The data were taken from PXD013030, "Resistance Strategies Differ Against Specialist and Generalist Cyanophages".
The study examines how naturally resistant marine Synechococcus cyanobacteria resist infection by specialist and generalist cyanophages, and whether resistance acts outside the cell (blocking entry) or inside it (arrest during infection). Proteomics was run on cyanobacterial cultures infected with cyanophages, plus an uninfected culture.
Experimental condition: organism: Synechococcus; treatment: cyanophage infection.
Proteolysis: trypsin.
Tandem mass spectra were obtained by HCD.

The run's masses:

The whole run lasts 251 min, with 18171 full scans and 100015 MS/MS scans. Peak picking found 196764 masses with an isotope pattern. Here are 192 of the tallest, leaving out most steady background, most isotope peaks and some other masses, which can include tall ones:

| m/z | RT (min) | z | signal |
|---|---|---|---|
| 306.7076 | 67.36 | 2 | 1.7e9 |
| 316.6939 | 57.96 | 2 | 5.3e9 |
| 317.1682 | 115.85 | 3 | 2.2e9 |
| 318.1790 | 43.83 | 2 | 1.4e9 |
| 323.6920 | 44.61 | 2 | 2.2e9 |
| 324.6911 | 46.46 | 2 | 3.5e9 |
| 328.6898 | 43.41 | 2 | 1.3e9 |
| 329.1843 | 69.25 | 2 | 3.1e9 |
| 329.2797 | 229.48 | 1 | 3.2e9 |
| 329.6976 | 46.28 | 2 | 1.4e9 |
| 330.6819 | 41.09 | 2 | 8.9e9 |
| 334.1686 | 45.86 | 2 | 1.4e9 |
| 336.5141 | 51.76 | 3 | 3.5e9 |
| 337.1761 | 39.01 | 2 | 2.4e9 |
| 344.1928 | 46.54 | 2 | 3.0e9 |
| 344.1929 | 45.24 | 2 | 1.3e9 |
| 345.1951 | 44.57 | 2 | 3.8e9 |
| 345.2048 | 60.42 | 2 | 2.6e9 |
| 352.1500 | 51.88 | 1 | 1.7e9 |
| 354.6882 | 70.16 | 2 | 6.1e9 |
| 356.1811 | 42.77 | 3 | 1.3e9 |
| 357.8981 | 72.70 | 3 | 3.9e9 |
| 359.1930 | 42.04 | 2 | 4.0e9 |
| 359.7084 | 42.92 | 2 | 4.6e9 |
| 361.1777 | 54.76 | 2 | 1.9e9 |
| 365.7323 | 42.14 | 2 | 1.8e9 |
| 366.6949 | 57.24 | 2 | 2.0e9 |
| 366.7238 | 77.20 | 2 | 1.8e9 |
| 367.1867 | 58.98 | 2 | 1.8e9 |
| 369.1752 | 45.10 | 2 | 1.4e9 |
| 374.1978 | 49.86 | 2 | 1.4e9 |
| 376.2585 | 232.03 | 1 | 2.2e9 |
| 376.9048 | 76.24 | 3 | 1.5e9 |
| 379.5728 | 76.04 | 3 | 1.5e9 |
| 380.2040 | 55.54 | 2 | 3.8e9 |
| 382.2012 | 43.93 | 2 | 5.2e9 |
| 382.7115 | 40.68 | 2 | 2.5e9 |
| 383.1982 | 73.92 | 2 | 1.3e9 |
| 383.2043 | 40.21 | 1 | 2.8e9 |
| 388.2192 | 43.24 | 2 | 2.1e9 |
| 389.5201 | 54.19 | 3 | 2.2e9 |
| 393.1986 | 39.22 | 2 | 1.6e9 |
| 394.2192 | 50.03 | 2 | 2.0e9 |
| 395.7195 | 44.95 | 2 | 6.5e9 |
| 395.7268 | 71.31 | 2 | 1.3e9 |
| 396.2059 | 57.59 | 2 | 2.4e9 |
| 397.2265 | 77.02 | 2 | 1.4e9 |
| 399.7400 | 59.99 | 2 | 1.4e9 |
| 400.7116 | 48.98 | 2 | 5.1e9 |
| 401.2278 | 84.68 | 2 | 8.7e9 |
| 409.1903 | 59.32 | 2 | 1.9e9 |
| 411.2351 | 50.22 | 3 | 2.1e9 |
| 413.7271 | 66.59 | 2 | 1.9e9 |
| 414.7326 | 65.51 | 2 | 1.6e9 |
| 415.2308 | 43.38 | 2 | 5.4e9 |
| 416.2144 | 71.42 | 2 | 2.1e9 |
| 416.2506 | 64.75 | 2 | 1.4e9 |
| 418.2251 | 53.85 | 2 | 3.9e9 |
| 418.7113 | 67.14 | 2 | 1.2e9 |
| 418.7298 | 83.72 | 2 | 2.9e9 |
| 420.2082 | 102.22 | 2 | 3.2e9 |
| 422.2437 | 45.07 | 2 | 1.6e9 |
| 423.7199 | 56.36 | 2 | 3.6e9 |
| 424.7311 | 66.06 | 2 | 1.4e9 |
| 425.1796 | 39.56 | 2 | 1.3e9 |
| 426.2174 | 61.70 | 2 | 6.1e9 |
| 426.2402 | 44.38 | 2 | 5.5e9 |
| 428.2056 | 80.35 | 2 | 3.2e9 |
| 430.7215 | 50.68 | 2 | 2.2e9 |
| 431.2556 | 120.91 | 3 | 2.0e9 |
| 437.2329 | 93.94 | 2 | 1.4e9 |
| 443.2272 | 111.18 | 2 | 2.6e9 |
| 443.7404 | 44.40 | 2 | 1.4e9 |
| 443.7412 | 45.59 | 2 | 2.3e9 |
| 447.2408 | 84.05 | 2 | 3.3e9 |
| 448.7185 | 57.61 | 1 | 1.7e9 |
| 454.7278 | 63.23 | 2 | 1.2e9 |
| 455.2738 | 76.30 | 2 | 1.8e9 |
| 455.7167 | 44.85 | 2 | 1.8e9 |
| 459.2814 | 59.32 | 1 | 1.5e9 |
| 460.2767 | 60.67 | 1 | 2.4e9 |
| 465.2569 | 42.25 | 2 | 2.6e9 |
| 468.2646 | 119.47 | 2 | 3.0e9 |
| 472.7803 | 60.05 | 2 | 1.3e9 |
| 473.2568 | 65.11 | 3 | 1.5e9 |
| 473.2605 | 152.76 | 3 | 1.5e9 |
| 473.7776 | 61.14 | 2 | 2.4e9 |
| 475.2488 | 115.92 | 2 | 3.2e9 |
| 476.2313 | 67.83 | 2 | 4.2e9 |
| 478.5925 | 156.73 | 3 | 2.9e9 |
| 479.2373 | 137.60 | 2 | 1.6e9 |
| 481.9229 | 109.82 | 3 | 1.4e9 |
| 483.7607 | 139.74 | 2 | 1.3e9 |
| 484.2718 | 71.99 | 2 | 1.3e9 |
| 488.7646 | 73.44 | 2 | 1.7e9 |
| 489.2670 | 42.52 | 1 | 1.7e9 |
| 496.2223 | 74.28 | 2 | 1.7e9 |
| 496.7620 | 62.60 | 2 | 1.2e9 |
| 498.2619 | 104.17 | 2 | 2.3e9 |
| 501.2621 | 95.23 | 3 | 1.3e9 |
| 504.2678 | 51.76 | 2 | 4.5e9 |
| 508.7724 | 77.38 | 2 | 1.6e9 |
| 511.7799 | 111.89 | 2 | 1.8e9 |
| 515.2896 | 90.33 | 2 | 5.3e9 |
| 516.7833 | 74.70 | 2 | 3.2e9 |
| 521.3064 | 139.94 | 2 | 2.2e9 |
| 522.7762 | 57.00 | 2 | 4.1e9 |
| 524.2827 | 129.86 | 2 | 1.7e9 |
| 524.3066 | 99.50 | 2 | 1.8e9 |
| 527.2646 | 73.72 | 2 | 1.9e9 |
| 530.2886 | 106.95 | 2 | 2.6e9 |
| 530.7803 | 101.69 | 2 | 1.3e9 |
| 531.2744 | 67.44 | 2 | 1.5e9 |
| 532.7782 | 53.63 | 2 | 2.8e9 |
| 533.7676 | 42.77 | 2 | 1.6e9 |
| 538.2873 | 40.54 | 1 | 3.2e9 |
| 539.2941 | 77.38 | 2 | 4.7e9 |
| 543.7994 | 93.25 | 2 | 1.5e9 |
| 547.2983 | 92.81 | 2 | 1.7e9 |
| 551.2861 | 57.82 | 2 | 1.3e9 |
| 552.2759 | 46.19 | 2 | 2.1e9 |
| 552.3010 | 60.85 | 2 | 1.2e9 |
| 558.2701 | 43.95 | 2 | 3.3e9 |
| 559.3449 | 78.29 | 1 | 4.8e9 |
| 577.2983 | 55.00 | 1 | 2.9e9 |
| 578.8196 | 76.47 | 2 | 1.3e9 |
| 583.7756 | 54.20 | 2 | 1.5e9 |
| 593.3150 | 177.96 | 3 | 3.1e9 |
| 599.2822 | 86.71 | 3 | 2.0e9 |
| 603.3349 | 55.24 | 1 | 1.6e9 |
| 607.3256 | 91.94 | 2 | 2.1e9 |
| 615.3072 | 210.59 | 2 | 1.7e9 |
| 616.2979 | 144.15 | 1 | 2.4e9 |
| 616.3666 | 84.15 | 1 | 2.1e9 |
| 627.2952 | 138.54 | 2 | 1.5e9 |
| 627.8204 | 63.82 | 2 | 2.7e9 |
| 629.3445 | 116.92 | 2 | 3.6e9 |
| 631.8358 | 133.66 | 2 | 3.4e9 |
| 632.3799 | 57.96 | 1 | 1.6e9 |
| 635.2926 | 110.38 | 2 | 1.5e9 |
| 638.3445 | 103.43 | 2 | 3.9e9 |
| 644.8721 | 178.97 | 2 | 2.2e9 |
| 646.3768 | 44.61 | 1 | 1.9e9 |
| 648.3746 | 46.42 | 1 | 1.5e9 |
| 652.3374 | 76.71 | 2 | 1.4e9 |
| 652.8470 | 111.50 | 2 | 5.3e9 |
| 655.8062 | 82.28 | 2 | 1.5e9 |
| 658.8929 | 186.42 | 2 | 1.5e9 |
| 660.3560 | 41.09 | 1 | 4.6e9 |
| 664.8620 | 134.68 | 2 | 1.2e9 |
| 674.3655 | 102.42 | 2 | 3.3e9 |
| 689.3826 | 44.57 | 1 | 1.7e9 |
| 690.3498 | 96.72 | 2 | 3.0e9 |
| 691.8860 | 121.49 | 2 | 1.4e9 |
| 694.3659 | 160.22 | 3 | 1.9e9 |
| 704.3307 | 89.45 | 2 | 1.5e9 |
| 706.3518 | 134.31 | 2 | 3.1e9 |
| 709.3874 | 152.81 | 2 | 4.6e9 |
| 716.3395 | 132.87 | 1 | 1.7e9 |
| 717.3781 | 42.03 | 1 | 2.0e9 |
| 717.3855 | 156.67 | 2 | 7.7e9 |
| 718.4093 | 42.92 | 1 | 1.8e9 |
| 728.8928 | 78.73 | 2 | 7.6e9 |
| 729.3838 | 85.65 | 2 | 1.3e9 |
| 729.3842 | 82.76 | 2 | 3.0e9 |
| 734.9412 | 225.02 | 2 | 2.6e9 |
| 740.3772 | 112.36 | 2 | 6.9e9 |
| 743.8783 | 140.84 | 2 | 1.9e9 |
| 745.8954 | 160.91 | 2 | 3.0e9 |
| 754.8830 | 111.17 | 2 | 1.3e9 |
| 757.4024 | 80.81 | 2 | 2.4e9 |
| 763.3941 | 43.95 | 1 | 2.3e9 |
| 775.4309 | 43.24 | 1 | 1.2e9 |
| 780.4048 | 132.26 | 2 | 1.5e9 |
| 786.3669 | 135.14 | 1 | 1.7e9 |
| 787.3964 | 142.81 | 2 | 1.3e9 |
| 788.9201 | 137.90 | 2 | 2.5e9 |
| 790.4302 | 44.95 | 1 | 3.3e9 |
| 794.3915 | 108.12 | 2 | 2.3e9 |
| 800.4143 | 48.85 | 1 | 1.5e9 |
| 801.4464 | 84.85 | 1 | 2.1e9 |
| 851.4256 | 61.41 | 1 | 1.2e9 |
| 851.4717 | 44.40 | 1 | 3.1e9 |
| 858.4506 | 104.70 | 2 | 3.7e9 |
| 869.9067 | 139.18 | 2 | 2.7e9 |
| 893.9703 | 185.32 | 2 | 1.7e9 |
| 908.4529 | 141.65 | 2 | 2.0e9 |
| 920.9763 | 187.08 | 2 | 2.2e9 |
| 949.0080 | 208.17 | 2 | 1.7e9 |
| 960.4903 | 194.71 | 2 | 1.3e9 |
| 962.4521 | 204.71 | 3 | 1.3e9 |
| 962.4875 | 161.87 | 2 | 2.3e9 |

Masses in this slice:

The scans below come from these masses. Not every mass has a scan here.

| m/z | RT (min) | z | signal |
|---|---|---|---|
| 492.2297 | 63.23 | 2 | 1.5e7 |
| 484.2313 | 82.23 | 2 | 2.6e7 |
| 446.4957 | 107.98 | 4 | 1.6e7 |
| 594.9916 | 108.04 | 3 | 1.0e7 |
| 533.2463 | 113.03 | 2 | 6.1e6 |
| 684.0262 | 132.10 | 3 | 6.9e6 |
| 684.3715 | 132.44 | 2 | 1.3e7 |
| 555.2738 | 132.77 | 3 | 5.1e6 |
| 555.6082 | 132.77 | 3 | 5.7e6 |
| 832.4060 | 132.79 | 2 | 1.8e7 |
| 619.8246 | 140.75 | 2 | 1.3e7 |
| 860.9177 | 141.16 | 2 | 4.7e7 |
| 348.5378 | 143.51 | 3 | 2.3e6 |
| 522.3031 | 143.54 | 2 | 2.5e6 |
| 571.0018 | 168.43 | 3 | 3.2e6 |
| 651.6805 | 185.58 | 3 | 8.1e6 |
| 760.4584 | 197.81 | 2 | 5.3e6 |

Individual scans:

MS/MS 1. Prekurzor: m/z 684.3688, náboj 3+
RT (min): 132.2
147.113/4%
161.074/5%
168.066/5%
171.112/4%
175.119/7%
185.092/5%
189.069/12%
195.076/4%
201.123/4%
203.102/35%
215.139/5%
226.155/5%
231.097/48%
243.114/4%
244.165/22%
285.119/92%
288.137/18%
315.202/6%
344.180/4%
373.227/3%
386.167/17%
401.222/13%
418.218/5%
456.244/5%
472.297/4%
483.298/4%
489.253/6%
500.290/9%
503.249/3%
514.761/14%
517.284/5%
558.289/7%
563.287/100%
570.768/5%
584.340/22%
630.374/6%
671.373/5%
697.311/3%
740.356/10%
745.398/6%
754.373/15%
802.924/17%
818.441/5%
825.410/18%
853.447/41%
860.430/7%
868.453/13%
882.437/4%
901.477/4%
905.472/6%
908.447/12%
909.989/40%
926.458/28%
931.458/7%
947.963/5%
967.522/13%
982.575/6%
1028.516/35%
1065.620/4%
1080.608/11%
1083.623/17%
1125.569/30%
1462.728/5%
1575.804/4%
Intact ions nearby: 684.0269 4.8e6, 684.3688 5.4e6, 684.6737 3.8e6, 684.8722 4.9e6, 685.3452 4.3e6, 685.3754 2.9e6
Suggested sequence: TEITGSRLTNASFINEAPK picked at isotope +2 (90%)
Interpreted peaks: 231.097 b2 | 853.447 y16^2 | 909.989 y17^2 | 203.102 a2 | 244.165 y2 | 802.924 y15^2 | 558.289 y5 | 905.472 y8 | 315.202 y3 | 671.373 y6 | 818.441 y7 | 226.155 y2-H2O | 147.113 y1 | 344.180 b3 | 901.477 y17-NH3^2

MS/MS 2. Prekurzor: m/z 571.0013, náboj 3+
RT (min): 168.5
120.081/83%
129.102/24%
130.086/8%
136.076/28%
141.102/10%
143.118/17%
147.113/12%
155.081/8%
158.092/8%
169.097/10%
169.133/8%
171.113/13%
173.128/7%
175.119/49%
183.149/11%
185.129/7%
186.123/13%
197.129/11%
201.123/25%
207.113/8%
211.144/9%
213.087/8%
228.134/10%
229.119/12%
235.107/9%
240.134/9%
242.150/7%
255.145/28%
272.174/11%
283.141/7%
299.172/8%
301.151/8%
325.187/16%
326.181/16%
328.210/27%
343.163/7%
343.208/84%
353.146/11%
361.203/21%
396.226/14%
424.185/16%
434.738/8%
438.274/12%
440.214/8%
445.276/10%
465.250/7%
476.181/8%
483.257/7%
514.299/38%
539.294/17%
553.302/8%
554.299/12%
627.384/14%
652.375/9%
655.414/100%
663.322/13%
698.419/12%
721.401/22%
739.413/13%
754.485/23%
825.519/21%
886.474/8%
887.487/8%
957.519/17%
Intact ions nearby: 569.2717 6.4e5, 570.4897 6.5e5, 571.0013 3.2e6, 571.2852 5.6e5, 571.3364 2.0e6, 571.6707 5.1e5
Suggested sequence: [Carbamidomethyl]-KAPGAGLSFAVPINLAK (55%); else K[Carbamidomethyl]APGAGLSFAVPINLAK (35%)
Interpreted peaks (first sequence): 655.414 y6 | 120.081 b2-H2O^2 | 328.210 y6^2 | 201.123 y2-NH3 | 129.102 y1-H2O | 754.485 y7 | 721.401 b8-H2O | 825.519 y8 | 361.203 b8-H2O^2 | 539.294 b6 | 957.519 b10 | 143.118 internal GL-CO | 325.187 internal PIN | 396.226 internal PGAGL | 739.413 b8 | 171.113 internal GL | 186.123 b1 | 147.113 y1 | 438.274 internal PINL | 197.129 internal VP | 183.149 internal PI-CO | 228.134 internal IN | 445.276 y4 | 169.097 b3-NH3^2 | 652.375 b7 | 240.134 b2-NH3 | 211.144 internal PI | 235.107 internal SF | 299.172 internal NLA | 169.133 internal VP-CO | 886.474 b9 | 155.081 internal PG | 130.086 y1-NH3 | 434.738 b9-H2O^2 | 207.113 internal SF-CO | 185.129 internal LA | 242.150 internal AGL | 283.141 internal PGAG | 483.257 internal PGAGLS | 465.250 b5-NH3

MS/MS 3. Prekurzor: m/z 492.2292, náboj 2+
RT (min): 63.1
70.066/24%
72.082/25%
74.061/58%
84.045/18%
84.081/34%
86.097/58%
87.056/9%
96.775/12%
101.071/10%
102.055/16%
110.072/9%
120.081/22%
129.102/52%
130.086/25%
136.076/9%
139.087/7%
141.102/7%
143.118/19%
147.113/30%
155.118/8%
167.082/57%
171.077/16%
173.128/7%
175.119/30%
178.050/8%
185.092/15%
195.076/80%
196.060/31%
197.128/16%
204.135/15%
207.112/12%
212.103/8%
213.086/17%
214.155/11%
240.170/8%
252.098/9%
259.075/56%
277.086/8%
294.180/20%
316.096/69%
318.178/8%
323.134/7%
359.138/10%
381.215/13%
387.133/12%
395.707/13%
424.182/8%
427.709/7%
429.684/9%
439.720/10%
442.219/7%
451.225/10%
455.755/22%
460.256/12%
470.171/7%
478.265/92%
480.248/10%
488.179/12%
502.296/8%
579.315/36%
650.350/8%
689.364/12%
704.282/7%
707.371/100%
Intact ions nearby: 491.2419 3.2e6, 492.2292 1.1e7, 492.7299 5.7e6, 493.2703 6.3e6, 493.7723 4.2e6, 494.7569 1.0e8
Suggested sequence: EM[Oxidation]GATPSFK (99%)
Interpreted peaks: 707.371 y7 | 478.265 y4 | 316.096 b3-H2O | 74.061 Imm-T | 167.082 internal PS-H2O | 259.075 b2-H2O | 129.102 y1-H2O | 579.315 y5 | 84.081 Imm-K-NH3 | 147.113 y1 | 130.086 y1-NH3 | 70.066 Imm-P | 120.081 Imm-F | 294.180 y2 | 84.045 Imm-E-H2O | 213.086 b2-CH4SO | 102.055 a1 | 185.092 internal PS | 381.215 y3 | 395.707 y8-CH4SO^2 | 488.179 b5-H2O | 689.364 y7-H2O | 460.256 y4-H2O | 387.133 b4-H2O | 650.350 y6 | 277.086 b2 | 427.709 y8^2

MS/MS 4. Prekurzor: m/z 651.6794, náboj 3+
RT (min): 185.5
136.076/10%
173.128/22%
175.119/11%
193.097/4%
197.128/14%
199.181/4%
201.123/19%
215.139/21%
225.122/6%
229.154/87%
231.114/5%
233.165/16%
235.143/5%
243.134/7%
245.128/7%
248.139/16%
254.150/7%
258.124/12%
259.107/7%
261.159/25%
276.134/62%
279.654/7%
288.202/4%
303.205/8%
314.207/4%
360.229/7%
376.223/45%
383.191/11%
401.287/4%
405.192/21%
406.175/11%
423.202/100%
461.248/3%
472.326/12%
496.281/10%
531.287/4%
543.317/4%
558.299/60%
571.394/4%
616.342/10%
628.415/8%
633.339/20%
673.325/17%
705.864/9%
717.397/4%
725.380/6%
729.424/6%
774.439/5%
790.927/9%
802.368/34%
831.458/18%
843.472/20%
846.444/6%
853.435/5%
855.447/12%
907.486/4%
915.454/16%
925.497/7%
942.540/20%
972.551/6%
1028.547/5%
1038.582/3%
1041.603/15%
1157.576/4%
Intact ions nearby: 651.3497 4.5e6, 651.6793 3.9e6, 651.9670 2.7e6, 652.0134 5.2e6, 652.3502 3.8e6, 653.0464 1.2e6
Suggested sequence: SLLSAAPGVELIEDPATNR (99%)
Interpreted peaks: 558.299 y5 | 802.368 y7 | 173.128 a2 | 201.123 b2 | 673.325 y6 | 915.454 y8 | 175.119 y1 | 383.191 internal PGVE | 705.864 y13^2 | 925.497 b10 | 279.654 y5^2 | 254.150 internal PGV | 1028.547 y9 | 543.317 b6 | 1157.576 y10 | 907.486 b10-H2O | 314.207 b3 | 461.248 y4 | 1038.582 b11
Apparently also in the isolation window: EIELEDHIENTGVALIR (3+), giving 243.134 b2 | 288.202 y2 | 401.287 y3 | 472.326 y4 | 571.394 y5 | 628.415 y6 | 972.551 y9

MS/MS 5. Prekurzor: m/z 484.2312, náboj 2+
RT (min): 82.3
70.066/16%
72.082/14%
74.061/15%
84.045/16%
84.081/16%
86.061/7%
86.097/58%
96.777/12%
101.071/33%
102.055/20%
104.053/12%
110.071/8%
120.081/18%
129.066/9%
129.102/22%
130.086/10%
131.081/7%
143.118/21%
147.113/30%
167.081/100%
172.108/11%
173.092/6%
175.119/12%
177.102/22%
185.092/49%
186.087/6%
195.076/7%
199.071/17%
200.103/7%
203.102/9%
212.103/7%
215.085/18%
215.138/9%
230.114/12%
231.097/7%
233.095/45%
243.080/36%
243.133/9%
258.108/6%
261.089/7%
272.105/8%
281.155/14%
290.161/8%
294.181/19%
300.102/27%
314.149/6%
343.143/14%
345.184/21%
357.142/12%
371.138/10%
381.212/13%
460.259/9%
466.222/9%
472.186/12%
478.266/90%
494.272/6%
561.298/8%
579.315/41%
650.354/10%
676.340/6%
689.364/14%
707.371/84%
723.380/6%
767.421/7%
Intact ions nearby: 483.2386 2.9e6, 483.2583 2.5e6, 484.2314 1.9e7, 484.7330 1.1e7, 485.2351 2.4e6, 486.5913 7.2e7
Compared with scan 3, this peptide measures about 16.00 Da lighter. The peaks in common include that scan's y1, y2, y3, y4, y5, y6 and y7. Moved by the same mass: that scan's b2 to 261.089.
Suggested sequence: EMGATPSFK (99%)
Interpreted peaks: 167.081 internal PS-H2O | 478.266 y4 | 707.371 y7 | 185.092 internal PS | 233.095 a2 | 579.315 y5 | 243.080 b2-H2O | 101.071 internal GA-CO | 147.113 y1 | 300.102 b3-H2O | 129.102 y1-H2O | 345.184 y7-H2O^2 | 102.055 a1 | 294.181 y2 | 120.081 Imm-F | 70.066 Imm-P | 84.081 Imm-K-NH3 | 84.045 Imm-E-H2O | 74.061 Imm-T | 281.155 y5-H2O^2 | 689.364 y7-H2O | 381.212 y3 | 104.053 Imm-M | 230.114 internal GAT | 472.186 b5-H2O | 130.086 y1-NH3 | 371.138 b4-H2O | 650.354 y6 | 460.259 y4-H2O | 129.066 internal GA | 561.298 y5-H2O | 290.161 y5^2 | 261.089 b2 | 212.103 internal GAT-H2O | 173.092 internal AT

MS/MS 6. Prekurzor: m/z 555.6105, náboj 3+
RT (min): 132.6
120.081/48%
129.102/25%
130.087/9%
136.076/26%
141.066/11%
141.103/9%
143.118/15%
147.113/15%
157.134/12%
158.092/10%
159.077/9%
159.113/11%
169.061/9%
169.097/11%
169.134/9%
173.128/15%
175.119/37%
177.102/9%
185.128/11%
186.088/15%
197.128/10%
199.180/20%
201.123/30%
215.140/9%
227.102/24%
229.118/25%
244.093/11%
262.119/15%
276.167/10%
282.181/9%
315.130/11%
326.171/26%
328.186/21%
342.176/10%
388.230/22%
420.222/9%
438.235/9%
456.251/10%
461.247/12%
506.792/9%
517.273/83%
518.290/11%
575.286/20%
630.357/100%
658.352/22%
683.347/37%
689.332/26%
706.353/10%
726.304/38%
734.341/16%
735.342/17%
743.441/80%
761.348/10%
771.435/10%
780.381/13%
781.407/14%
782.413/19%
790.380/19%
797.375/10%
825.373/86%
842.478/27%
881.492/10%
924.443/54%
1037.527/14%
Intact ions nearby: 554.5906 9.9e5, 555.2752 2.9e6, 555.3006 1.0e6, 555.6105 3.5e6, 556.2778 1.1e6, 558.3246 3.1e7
Suggested sequence: FNEALADITNNANTR picked at isotope +1 (95%)
Interpreted peaks: 120.081 Imm-F | 175.119 y1 | 689.332 y6 | 575.286 b5 | 790.380 y7 | 262.119 b2 | 461.247 y4 | 761.348 b7 | 276.167 y2 | 158.092 y1-NH3

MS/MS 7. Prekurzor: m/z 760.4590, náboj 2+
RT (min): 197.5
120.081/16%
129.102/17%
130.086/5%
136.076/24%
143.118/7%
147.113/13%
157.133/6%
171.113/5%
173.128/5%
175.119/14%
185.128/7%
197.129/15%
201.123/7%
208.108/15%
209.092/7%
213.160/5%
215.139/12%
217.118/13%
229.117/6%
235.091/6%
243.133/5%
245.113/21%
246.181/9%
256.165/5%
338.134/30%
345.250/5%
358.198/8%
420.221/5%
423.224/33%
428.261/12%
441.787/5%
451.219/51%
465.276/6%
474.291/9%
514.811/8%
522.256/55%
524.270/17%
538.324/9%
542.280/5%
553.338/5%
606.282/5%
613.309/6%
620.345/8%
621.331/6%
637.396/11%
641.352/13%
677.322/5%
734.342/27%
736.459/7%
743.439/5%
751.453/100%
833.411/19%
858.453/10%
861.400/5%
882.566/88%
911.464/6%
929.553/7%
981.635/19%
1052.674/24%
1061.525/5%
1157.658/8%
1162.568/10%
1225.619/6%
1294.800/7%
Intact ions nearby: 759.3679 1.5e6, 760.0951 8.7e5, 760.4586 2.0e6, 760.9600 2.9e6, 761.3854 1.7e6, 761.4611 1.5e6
Suggested sequence: QPEIAVPVLVEVVK (99%)
Interpreted peaks: 751.453 precursor-H2O^2 | 882.566 y8 | 522.256 b5-NH3 | 451.219 b4-NH3 | 338.134 b3-NH3 | 1052.674 y10 | 981.635 y9 | 129.102 y1-H2O | 208.108 b2-H2O | 197.129 internal VP | 147.113 y1 | 215.139 internal EI-CO | 637.396 internal PVLVEV | 246.181 y2 | 538.324 internal PVLVE | 474.291 y4 | 620.345 b6-H2O | 1157.658 b11-H2O | 209.092 b2-NH3 | 143.118 internal AV-CO | 185.128 internal IA | 929.553 b9-H2O | 1294.800 y12 | 201.123 internal VE-CO | 229.117 internal VE | 621.331 b6-NH3 | 157.133 internal IA-CO | 171.113 internal AV | 243.133 internal EI | 130.086 y1-NH3 | 345.250 y3 | 441.787 y8^2 | 213.160 internal VL

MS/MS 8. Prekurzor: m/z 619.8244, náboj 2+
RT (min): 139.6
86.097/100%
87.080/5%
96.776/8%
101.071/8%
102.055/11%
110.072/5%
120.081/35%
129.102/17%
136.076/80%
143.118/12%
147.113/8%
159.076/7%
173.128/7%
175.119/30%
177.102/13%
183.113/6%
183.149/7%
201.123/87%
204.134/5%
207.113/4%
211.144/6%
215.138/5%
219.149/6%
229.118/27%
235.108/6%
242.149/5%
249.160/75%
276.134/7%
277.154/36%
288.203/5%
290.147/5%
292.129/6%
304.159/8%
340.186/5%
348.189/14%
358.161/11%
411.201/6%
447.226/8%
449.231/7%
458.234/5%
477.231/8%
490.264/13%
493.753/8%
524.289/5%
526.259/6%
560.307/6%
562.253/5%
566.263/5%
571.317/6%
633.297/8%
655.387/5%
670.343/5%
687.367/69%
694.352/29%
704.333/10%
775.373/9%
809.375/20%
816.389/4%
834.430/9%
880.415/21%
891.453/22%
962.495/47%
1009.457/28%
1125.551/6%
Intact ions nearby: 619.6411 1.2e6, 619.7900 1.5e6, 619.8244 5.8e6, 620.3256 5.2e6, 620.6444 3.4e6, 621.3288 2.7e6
Suggested sequence: LYAGFPLENSK (99%)
Interpreted peaks: 86.097 Imm-L/I | 136.076 Imm-Y | 249.160 a2 | 687.367 y6 | 962.495 y9 | 277.154 b2 | 120.081 Imm-F | 891.453 b8 | 129.102 y1-H2O | 348.189 b3 | 102.055 Imm-E | 834.430 y7 | 147.113 y1 | 477.231 y4 | 183.149 internal PL-CO | 276.134 internal AGF | 1125.551 y10 | 292.129 internal YAG | 211.144 internal PL | 235.108 internal YA | 670.343 y6-NH3 | 340.186 internal PLE | 207.113 internal YA-CO

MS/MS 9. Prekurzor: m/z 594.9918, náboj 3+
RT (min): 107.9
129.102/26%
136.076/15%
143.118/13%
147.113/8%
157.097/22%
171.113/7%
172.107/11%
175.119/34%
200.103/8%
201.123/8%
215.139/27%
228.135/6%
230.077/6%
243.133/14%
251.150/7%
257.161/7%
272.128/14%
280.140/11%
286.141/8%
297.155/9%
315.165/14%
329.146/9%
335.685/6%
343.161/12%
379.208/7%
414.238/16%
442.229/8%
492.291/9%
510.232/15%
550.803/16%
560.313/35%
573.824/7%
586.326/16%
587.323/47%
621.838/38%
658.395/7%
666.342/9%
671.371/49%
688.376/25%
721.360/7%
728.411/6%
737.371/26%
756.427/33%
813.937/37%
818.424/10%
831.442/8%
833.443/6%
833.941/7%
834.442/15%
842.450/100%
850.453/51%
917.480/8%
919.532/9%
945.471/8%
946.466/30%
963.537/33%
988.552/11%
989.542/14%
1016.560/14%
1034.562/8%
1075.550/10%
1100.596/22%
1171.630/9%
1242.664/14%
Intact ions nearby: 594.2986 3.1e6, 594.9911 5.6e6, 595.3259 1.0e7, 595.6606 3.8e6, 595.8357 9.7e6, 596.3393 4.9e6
Suggested sequence: VGDGLVAAHIIARPHQE (99%)
Interpreted peaks: 842.450 y16^2 | 850.453 y7 | 671.371 y12^2 | 621.838 y11^2 | 813.937 y15^2 | 756.427 y14^2 | 963.537 y8 | 737.371 y6 | 129.102 a2 | 1100.596 y9 | 157.097 b2 | 550.803 y9^2 | 586.326 y10^2 | 510.232 y4 | 834.442 y16-NH3^2 M+1 | 1242.664 y11 | 272.128 b3 | 143.118 internal GL-CO | 343.161 internal GDGL | 280.140 internal AAH | 1171.630 y10 | 329.146 b4 | 666.342 y5 | 286.141 internal DGL | 442.229 b5 | 251.150 internal HI | 833.941 y16-NH3^2 | 171.113 internal GL | 379.208 internal VAAH | 230.077 internal GDG

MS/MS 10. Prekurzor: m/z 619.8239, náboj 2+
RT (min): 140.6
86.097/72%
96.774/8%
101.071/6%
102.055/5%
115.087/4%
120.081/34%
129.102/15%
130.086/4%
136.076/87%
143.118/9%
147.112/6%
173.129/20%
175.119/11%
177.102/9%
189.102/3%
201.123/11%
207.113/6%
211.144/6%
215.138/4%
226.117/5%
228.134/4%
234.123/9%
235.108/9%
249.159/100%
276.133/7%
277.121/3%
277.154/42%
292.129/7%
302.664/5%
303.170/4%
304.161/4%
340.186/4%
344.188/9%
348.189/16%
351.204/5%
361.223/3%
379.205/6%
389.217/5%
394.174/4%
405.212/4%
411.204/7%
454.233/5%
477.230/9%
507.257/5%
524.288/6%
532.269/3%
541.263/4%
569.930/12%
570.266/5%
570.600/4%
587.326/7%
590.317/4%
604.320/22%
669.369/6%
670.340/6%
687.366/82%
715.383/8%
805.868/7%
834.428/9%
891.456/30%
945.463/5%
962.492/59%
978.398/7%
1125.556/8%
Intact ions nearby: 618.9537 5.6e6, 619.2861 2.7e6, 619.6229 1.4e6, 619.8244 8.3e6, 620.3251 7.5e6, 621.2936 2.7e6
Same precursor as scan 8. Shared peaks include that scan's b3, b8, y1, y4, y6, y7, y9 and y10.
Suggested sequence: LYAGFPLENSK (99%)
Interpreted peaks: 249.159 a2 | 136.076 Imm-Y | 687.366 y6 | 86.097 Imm-L/I | 962.492 y9 | 277.154 b2 | 120.081 Imm-F | 891.456 b8 | 348.189 b3 | 129.102 y1-H2O | 477.230 y4 | 235.108 internal YA | 834.428 y7 | 344.188 y6^2 | 1125.556 y10 | 276.133 internal AGF | 292.129 internal YAG | 670.340 y6-NH3 | 207.113 internal YA-CO | 147.112 y1 | 211.144 internal PL | 102.055 Imm-E | 945.463 y9-NH3 | 130.086 y1-NH3 | 405.212 b4 | 340.186 internal PLE | 541.263 internal PLENS | 590.317 y5

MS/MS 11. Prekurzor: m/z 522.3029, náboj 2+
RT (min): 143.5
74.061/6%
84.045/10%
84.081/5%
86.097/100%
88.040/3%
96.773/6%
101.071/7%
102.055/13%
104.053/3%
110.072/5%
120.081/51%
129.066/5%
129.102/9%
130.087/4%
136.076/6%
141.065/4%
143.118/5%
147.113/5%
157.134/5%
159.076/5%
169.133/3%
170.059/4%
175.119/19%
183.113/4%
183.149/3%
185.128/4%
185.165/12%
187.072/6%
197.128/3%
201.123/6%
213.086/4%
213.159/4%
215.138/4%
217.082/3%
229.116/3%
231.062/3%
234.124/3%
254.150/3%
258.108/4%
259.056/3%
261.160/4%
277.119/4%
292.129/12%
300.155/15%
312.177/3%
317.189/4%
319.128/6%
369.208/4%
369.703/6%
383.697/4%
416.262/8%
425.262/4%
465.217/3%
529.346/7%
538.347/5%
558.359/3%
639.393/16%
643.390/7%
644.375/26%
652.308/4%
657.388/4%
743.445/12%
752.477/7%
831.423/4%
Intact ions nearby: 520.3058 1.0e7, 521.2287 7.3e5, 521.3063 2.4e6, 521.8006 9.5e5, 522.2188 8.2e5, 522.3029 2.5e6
Suggested sequence: SGFLTLIHR (99%)
Interpreted peaks: 86.097 Imm-L/I | 120.081 Imm-F | 175.119 y1 | 639.393 y5 | 292.129 b3 | 752.477 y6 | 74.061 Imm-T | 538.347 y4 | 110.072 Imm-H | 261.160 y4-NH3^2 | 215.138 internal LT | 425.262 y3 | 197.128 internal LT-H2O | 312.177 y2

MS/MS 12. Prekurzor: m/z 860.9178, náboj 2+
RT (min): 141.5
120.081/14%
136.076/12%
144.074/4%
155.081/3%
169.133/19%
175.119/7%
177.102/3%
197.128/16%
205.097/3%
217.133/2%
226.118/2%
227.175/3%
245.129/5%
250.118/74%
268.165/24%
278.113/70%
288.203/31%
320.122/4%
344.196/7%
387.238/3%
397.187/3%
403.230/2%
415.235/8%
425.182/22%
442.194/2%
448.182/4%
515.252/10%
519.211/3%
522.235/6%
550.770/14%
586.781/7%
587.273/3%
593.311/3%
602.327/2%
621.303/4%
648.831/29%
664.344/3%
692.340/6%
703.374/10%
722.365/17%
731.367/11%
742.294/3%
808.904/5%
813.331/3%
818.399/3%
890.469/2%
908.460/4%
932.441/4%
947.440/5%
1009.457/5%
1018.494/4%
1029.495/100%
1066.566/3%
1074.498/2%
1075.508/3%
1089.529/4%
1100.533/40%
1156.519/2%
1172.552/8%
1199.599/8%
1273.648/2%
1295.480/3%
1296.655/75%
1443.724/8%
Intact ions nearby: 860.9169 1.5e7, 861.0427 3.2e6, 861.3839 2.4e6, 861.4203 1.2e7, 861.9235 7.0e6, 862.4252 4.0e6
Suggested sequence: [Carbamidomethyl]-FNEALADITNNANTR (40%)
Interpreted peaks: 120.081 Imm-F | 175.119 y1 | 1089.529 y10 | 1018.494 y9 | 448.182 b3 | 177.102 a1 | 205.097 b1 | 1273.648 y12

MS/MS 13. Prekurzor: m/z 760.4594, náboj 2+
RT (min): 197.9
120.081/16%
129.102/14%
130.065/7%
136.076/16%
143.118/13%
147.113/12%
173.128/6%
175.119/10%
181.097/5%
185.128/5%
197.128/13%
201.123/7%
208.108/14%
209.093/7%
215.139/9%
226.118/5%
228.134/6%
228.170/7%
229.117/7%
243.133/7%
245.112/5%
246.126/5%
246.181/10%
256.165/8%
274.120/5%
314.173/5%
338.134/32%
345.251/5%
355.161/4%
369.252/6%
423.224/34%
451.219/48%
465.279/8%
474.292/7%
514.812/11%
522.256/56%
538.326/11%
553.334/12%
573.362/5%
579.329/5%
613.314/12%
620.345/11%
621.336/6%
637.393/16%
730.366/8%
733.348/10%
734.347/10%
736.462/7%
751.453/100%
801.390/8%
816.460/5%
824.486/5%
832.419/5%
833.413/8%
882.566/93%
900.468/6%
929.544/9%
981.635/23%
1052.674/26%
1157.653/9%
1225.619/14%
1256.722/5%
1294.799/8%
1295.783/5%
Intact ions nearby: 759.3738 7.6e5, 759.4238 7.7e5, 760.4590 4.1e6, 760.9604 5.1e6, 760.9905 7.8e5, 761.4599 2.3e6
Same precursor as scan 7 and at about the same time. Recurring here: that scan's y1, y2, y3, y4, y8, y9, y10 and y12.
Suggested sequence: QPEIAVPVLVEVVK (99%)
Interpreted peaks: 751.453 precursor-H2O^2 | 882.566 y8 | 522.256 b5-NH3 | 451.219 b4-NH3 | 338.134 b3-NH3 | 1052.674 y10 | 981.635 y9 | 637.393 internal PVLVEV | 208.108 b2-H2O | 129.102 y1-H2O | 197.128 internal VP | 147.113 y1 | 620.345 b6-H2O | 538.326 internal PVLVE | 246.181 y2 | 1157.653 b11-H2O | 215.139 internal EI-CO | 929.544 b9-H2O | 1294.799 y12 | 474.292 y4 | 228.170 y2-H2O | 209.093 b2-NH3 | 229.117 internal VE | 201.123 internal VE-CO | 243.133 internal EI | 226.118 b2 | 1256.722 b12-H2O | 185.128 internal IA | 573.362 y5 | 345.251 y3 | 816.460 b8-H2O | 314.173 internal EIA | 355.161 b3

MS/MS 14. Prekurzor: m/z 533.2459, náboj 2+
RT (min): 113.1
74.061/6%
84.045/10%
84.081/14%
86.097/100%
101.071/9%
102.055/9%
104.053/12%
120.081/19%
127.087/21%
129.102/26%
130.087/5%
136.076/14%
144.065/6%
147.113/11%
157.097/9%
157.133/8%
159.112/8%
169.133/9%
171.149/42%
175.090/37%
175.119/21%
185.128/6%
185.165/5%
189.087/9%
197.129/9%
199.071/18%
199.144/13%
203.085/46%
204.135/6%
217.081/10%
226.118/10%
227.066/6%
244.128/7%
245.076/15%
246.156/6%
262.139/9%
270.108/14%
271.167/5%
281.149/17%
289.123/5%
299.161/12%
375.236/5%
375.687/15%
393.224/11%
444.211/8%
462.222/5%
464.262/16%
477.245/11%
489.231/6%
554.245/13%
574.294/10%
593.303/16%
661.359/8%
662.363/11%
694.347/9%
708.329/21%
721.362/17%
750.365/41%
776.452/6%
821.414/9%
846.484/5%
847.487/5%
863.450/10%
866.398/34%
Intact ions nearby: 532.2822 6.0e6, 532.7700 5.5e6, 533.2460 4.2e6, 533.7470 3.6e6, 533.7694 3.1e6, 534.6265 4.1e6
Suggested sequence: EDLDEAFAR (99%)
Interpreted peaks: 86.097 Imm-L/I | 175.119 y1 | 708.329 y6 | 120.081 Imm-F | 593.303 y5 | 464.262 y4 | 245.076 b2 | 393.224 y3 | 217.081 a2 | 84.045 Imm-E-H2O | 821.414 y7 | 102.055 a1 | 246.156 y2 | 227.066 b2-H2O

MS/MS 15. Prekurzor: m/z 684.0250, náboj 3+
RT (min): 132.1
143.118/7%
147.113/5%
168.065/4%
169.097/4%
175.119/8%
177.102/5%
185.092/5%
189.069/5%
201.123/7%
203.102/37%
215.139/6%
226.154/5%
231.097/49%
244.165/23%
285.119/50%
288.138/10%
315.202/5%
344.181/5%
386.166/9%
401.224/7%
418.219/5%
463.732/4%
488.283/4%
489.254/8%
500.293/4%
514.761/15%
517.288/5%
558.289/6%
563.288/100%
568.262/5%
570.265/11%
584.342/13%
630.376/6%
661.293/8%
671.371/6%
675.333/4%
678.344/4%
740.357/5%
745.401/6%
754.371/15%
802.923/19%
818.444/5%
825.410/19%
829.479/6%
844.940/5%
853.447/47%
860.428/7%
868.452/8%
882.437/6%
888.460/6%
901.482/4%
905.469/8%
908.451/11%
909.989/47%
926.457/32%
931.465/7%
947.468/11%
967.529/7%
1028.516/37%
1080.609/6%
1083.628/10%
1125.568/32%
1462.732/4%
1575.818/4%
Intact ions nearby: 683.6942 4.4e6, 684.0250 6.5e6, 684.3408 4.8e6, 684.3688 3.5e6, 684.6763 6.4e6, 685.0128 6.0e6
Suggested sequence: TEITGSRLTNASFINEAPK picked at isotope +1 (99%)
Interpreted peaks: 231.097 b2 | 853.447 y16^2 | 909.989 y17^2 | 203.102 a2 | 244.165 y2 | 802.923 y15^2 | 905.469 y8 | 671.371 y6 | 558.289 y5 | 315.202 y3 | 818.444 y7 | 226.154 y2-H2O | 844.940 y16-NH3^2 | 344.181 b3 | 147.113 y1 | 901.482 y17-NH3^2

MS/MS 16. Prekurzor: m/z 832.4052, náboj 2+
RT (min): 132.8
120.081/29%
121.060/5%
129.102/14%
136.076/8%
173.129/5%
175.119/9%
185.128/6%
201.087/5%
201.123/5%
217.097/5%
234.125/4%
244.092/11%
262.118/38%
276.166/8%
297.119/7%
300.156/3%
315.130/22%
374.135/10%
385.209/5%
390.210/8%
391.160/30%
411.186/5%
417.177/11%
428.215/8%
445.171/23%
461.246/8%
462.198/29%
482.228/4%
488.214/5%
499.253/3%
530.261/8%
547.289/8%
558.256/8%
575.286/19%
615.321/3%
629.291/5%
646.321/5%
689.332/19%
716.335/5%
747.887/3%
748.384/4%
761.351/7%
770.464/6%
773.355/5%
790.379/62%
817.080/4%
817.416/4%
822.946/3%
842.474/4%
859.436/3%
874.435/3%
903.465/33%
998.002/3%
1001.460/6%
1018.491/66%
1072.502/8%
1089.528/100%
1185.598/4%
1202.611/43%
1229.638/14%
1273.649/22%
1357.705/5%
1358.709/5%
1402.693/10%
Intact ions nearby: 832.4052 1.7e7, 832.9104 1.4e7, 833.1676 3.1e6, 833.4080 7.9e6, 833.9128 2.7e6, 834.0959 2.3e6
Suggested sequence: FNEALADITNNANTR (99%)
Interpreted peaks: 1089.528 b10 | 1018.491 y9 | 790.379 y7 | 1202.611 y11 | 262.118 b2 | 903.465 y8 | 391.160 b3 | 120.081 Imm-F | 462.198 b4 | 445.171 b4-NH3 | 315.130 internal NEA | 1273.649 y12 | 689.332 y6 | 575.286 b5 | 244.092 internal NE | 1402.693 y13 | 374.135 b3-NH3 | 175.119 y1 | 428.215 internal NEAL | 276.166 y2 | 558.256 b5-NH3 | 547.289 a5 | 390.210 y3 | 461.246 y4 | 1072.502 b10-NH3 | 761.351 b7 | 297.119 internal NEA-H2O | 185.128 internal AL | 1001.460 y9-NH3 | 201.087 internal EA | 646.321 b6 | 773.355 y7-NH3 | 629.291 b6-NH3 | 385.209 internal EALA | 234.125 a2 | 300.156 internal LAD | 874.435 b8

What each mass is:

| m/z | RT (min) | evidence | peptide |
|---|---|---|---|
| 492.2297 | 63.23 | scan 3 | EM[Oxidation]GATPSFK |
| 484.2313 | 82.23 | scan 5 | EMGATPSFK |
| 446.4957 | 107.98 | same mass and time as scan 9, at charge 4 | VGDGLVAAHIIARPHQE |
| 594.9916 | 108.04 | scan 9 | VGDGLVAAHIIARPHQE |
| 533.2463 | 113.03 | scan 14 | EDLDEAFAR |
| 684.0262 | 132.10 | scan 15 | TEITGSRLTNASFINEAPK picked at isotope +1 |
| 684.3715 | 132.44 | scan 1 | TEITGSRLTNASFINEAPK picked at isotope +2 |
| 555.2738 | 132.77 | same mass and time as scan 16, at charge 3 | FNEALADITNNANTR |
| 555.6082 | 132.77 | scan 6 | FNEALADITNNANTR picked at isotope +1 |
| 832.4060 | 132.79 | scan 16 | FNEALADITNNANTR |
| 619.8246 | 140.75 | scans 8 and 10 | LYAGFPLENSK |
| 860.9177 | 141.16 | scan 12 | [Carbamidomethyl]-FNEALADITNNANTR (only a guess) |
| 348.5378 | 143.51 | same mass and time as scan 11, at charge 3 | SGFLTLIHR |
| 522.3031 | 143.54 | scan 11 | SGFLTLIHR |
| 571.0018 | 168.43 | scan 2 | [Carbamidomethyl]-KAPGAGLSFAVPINLAK (site uncertain) |
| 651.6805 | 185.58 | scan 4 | SLLSAAPGVELIEDPATNR |
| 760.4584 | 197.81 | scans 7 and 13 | QPEIAVPVLVEVVK |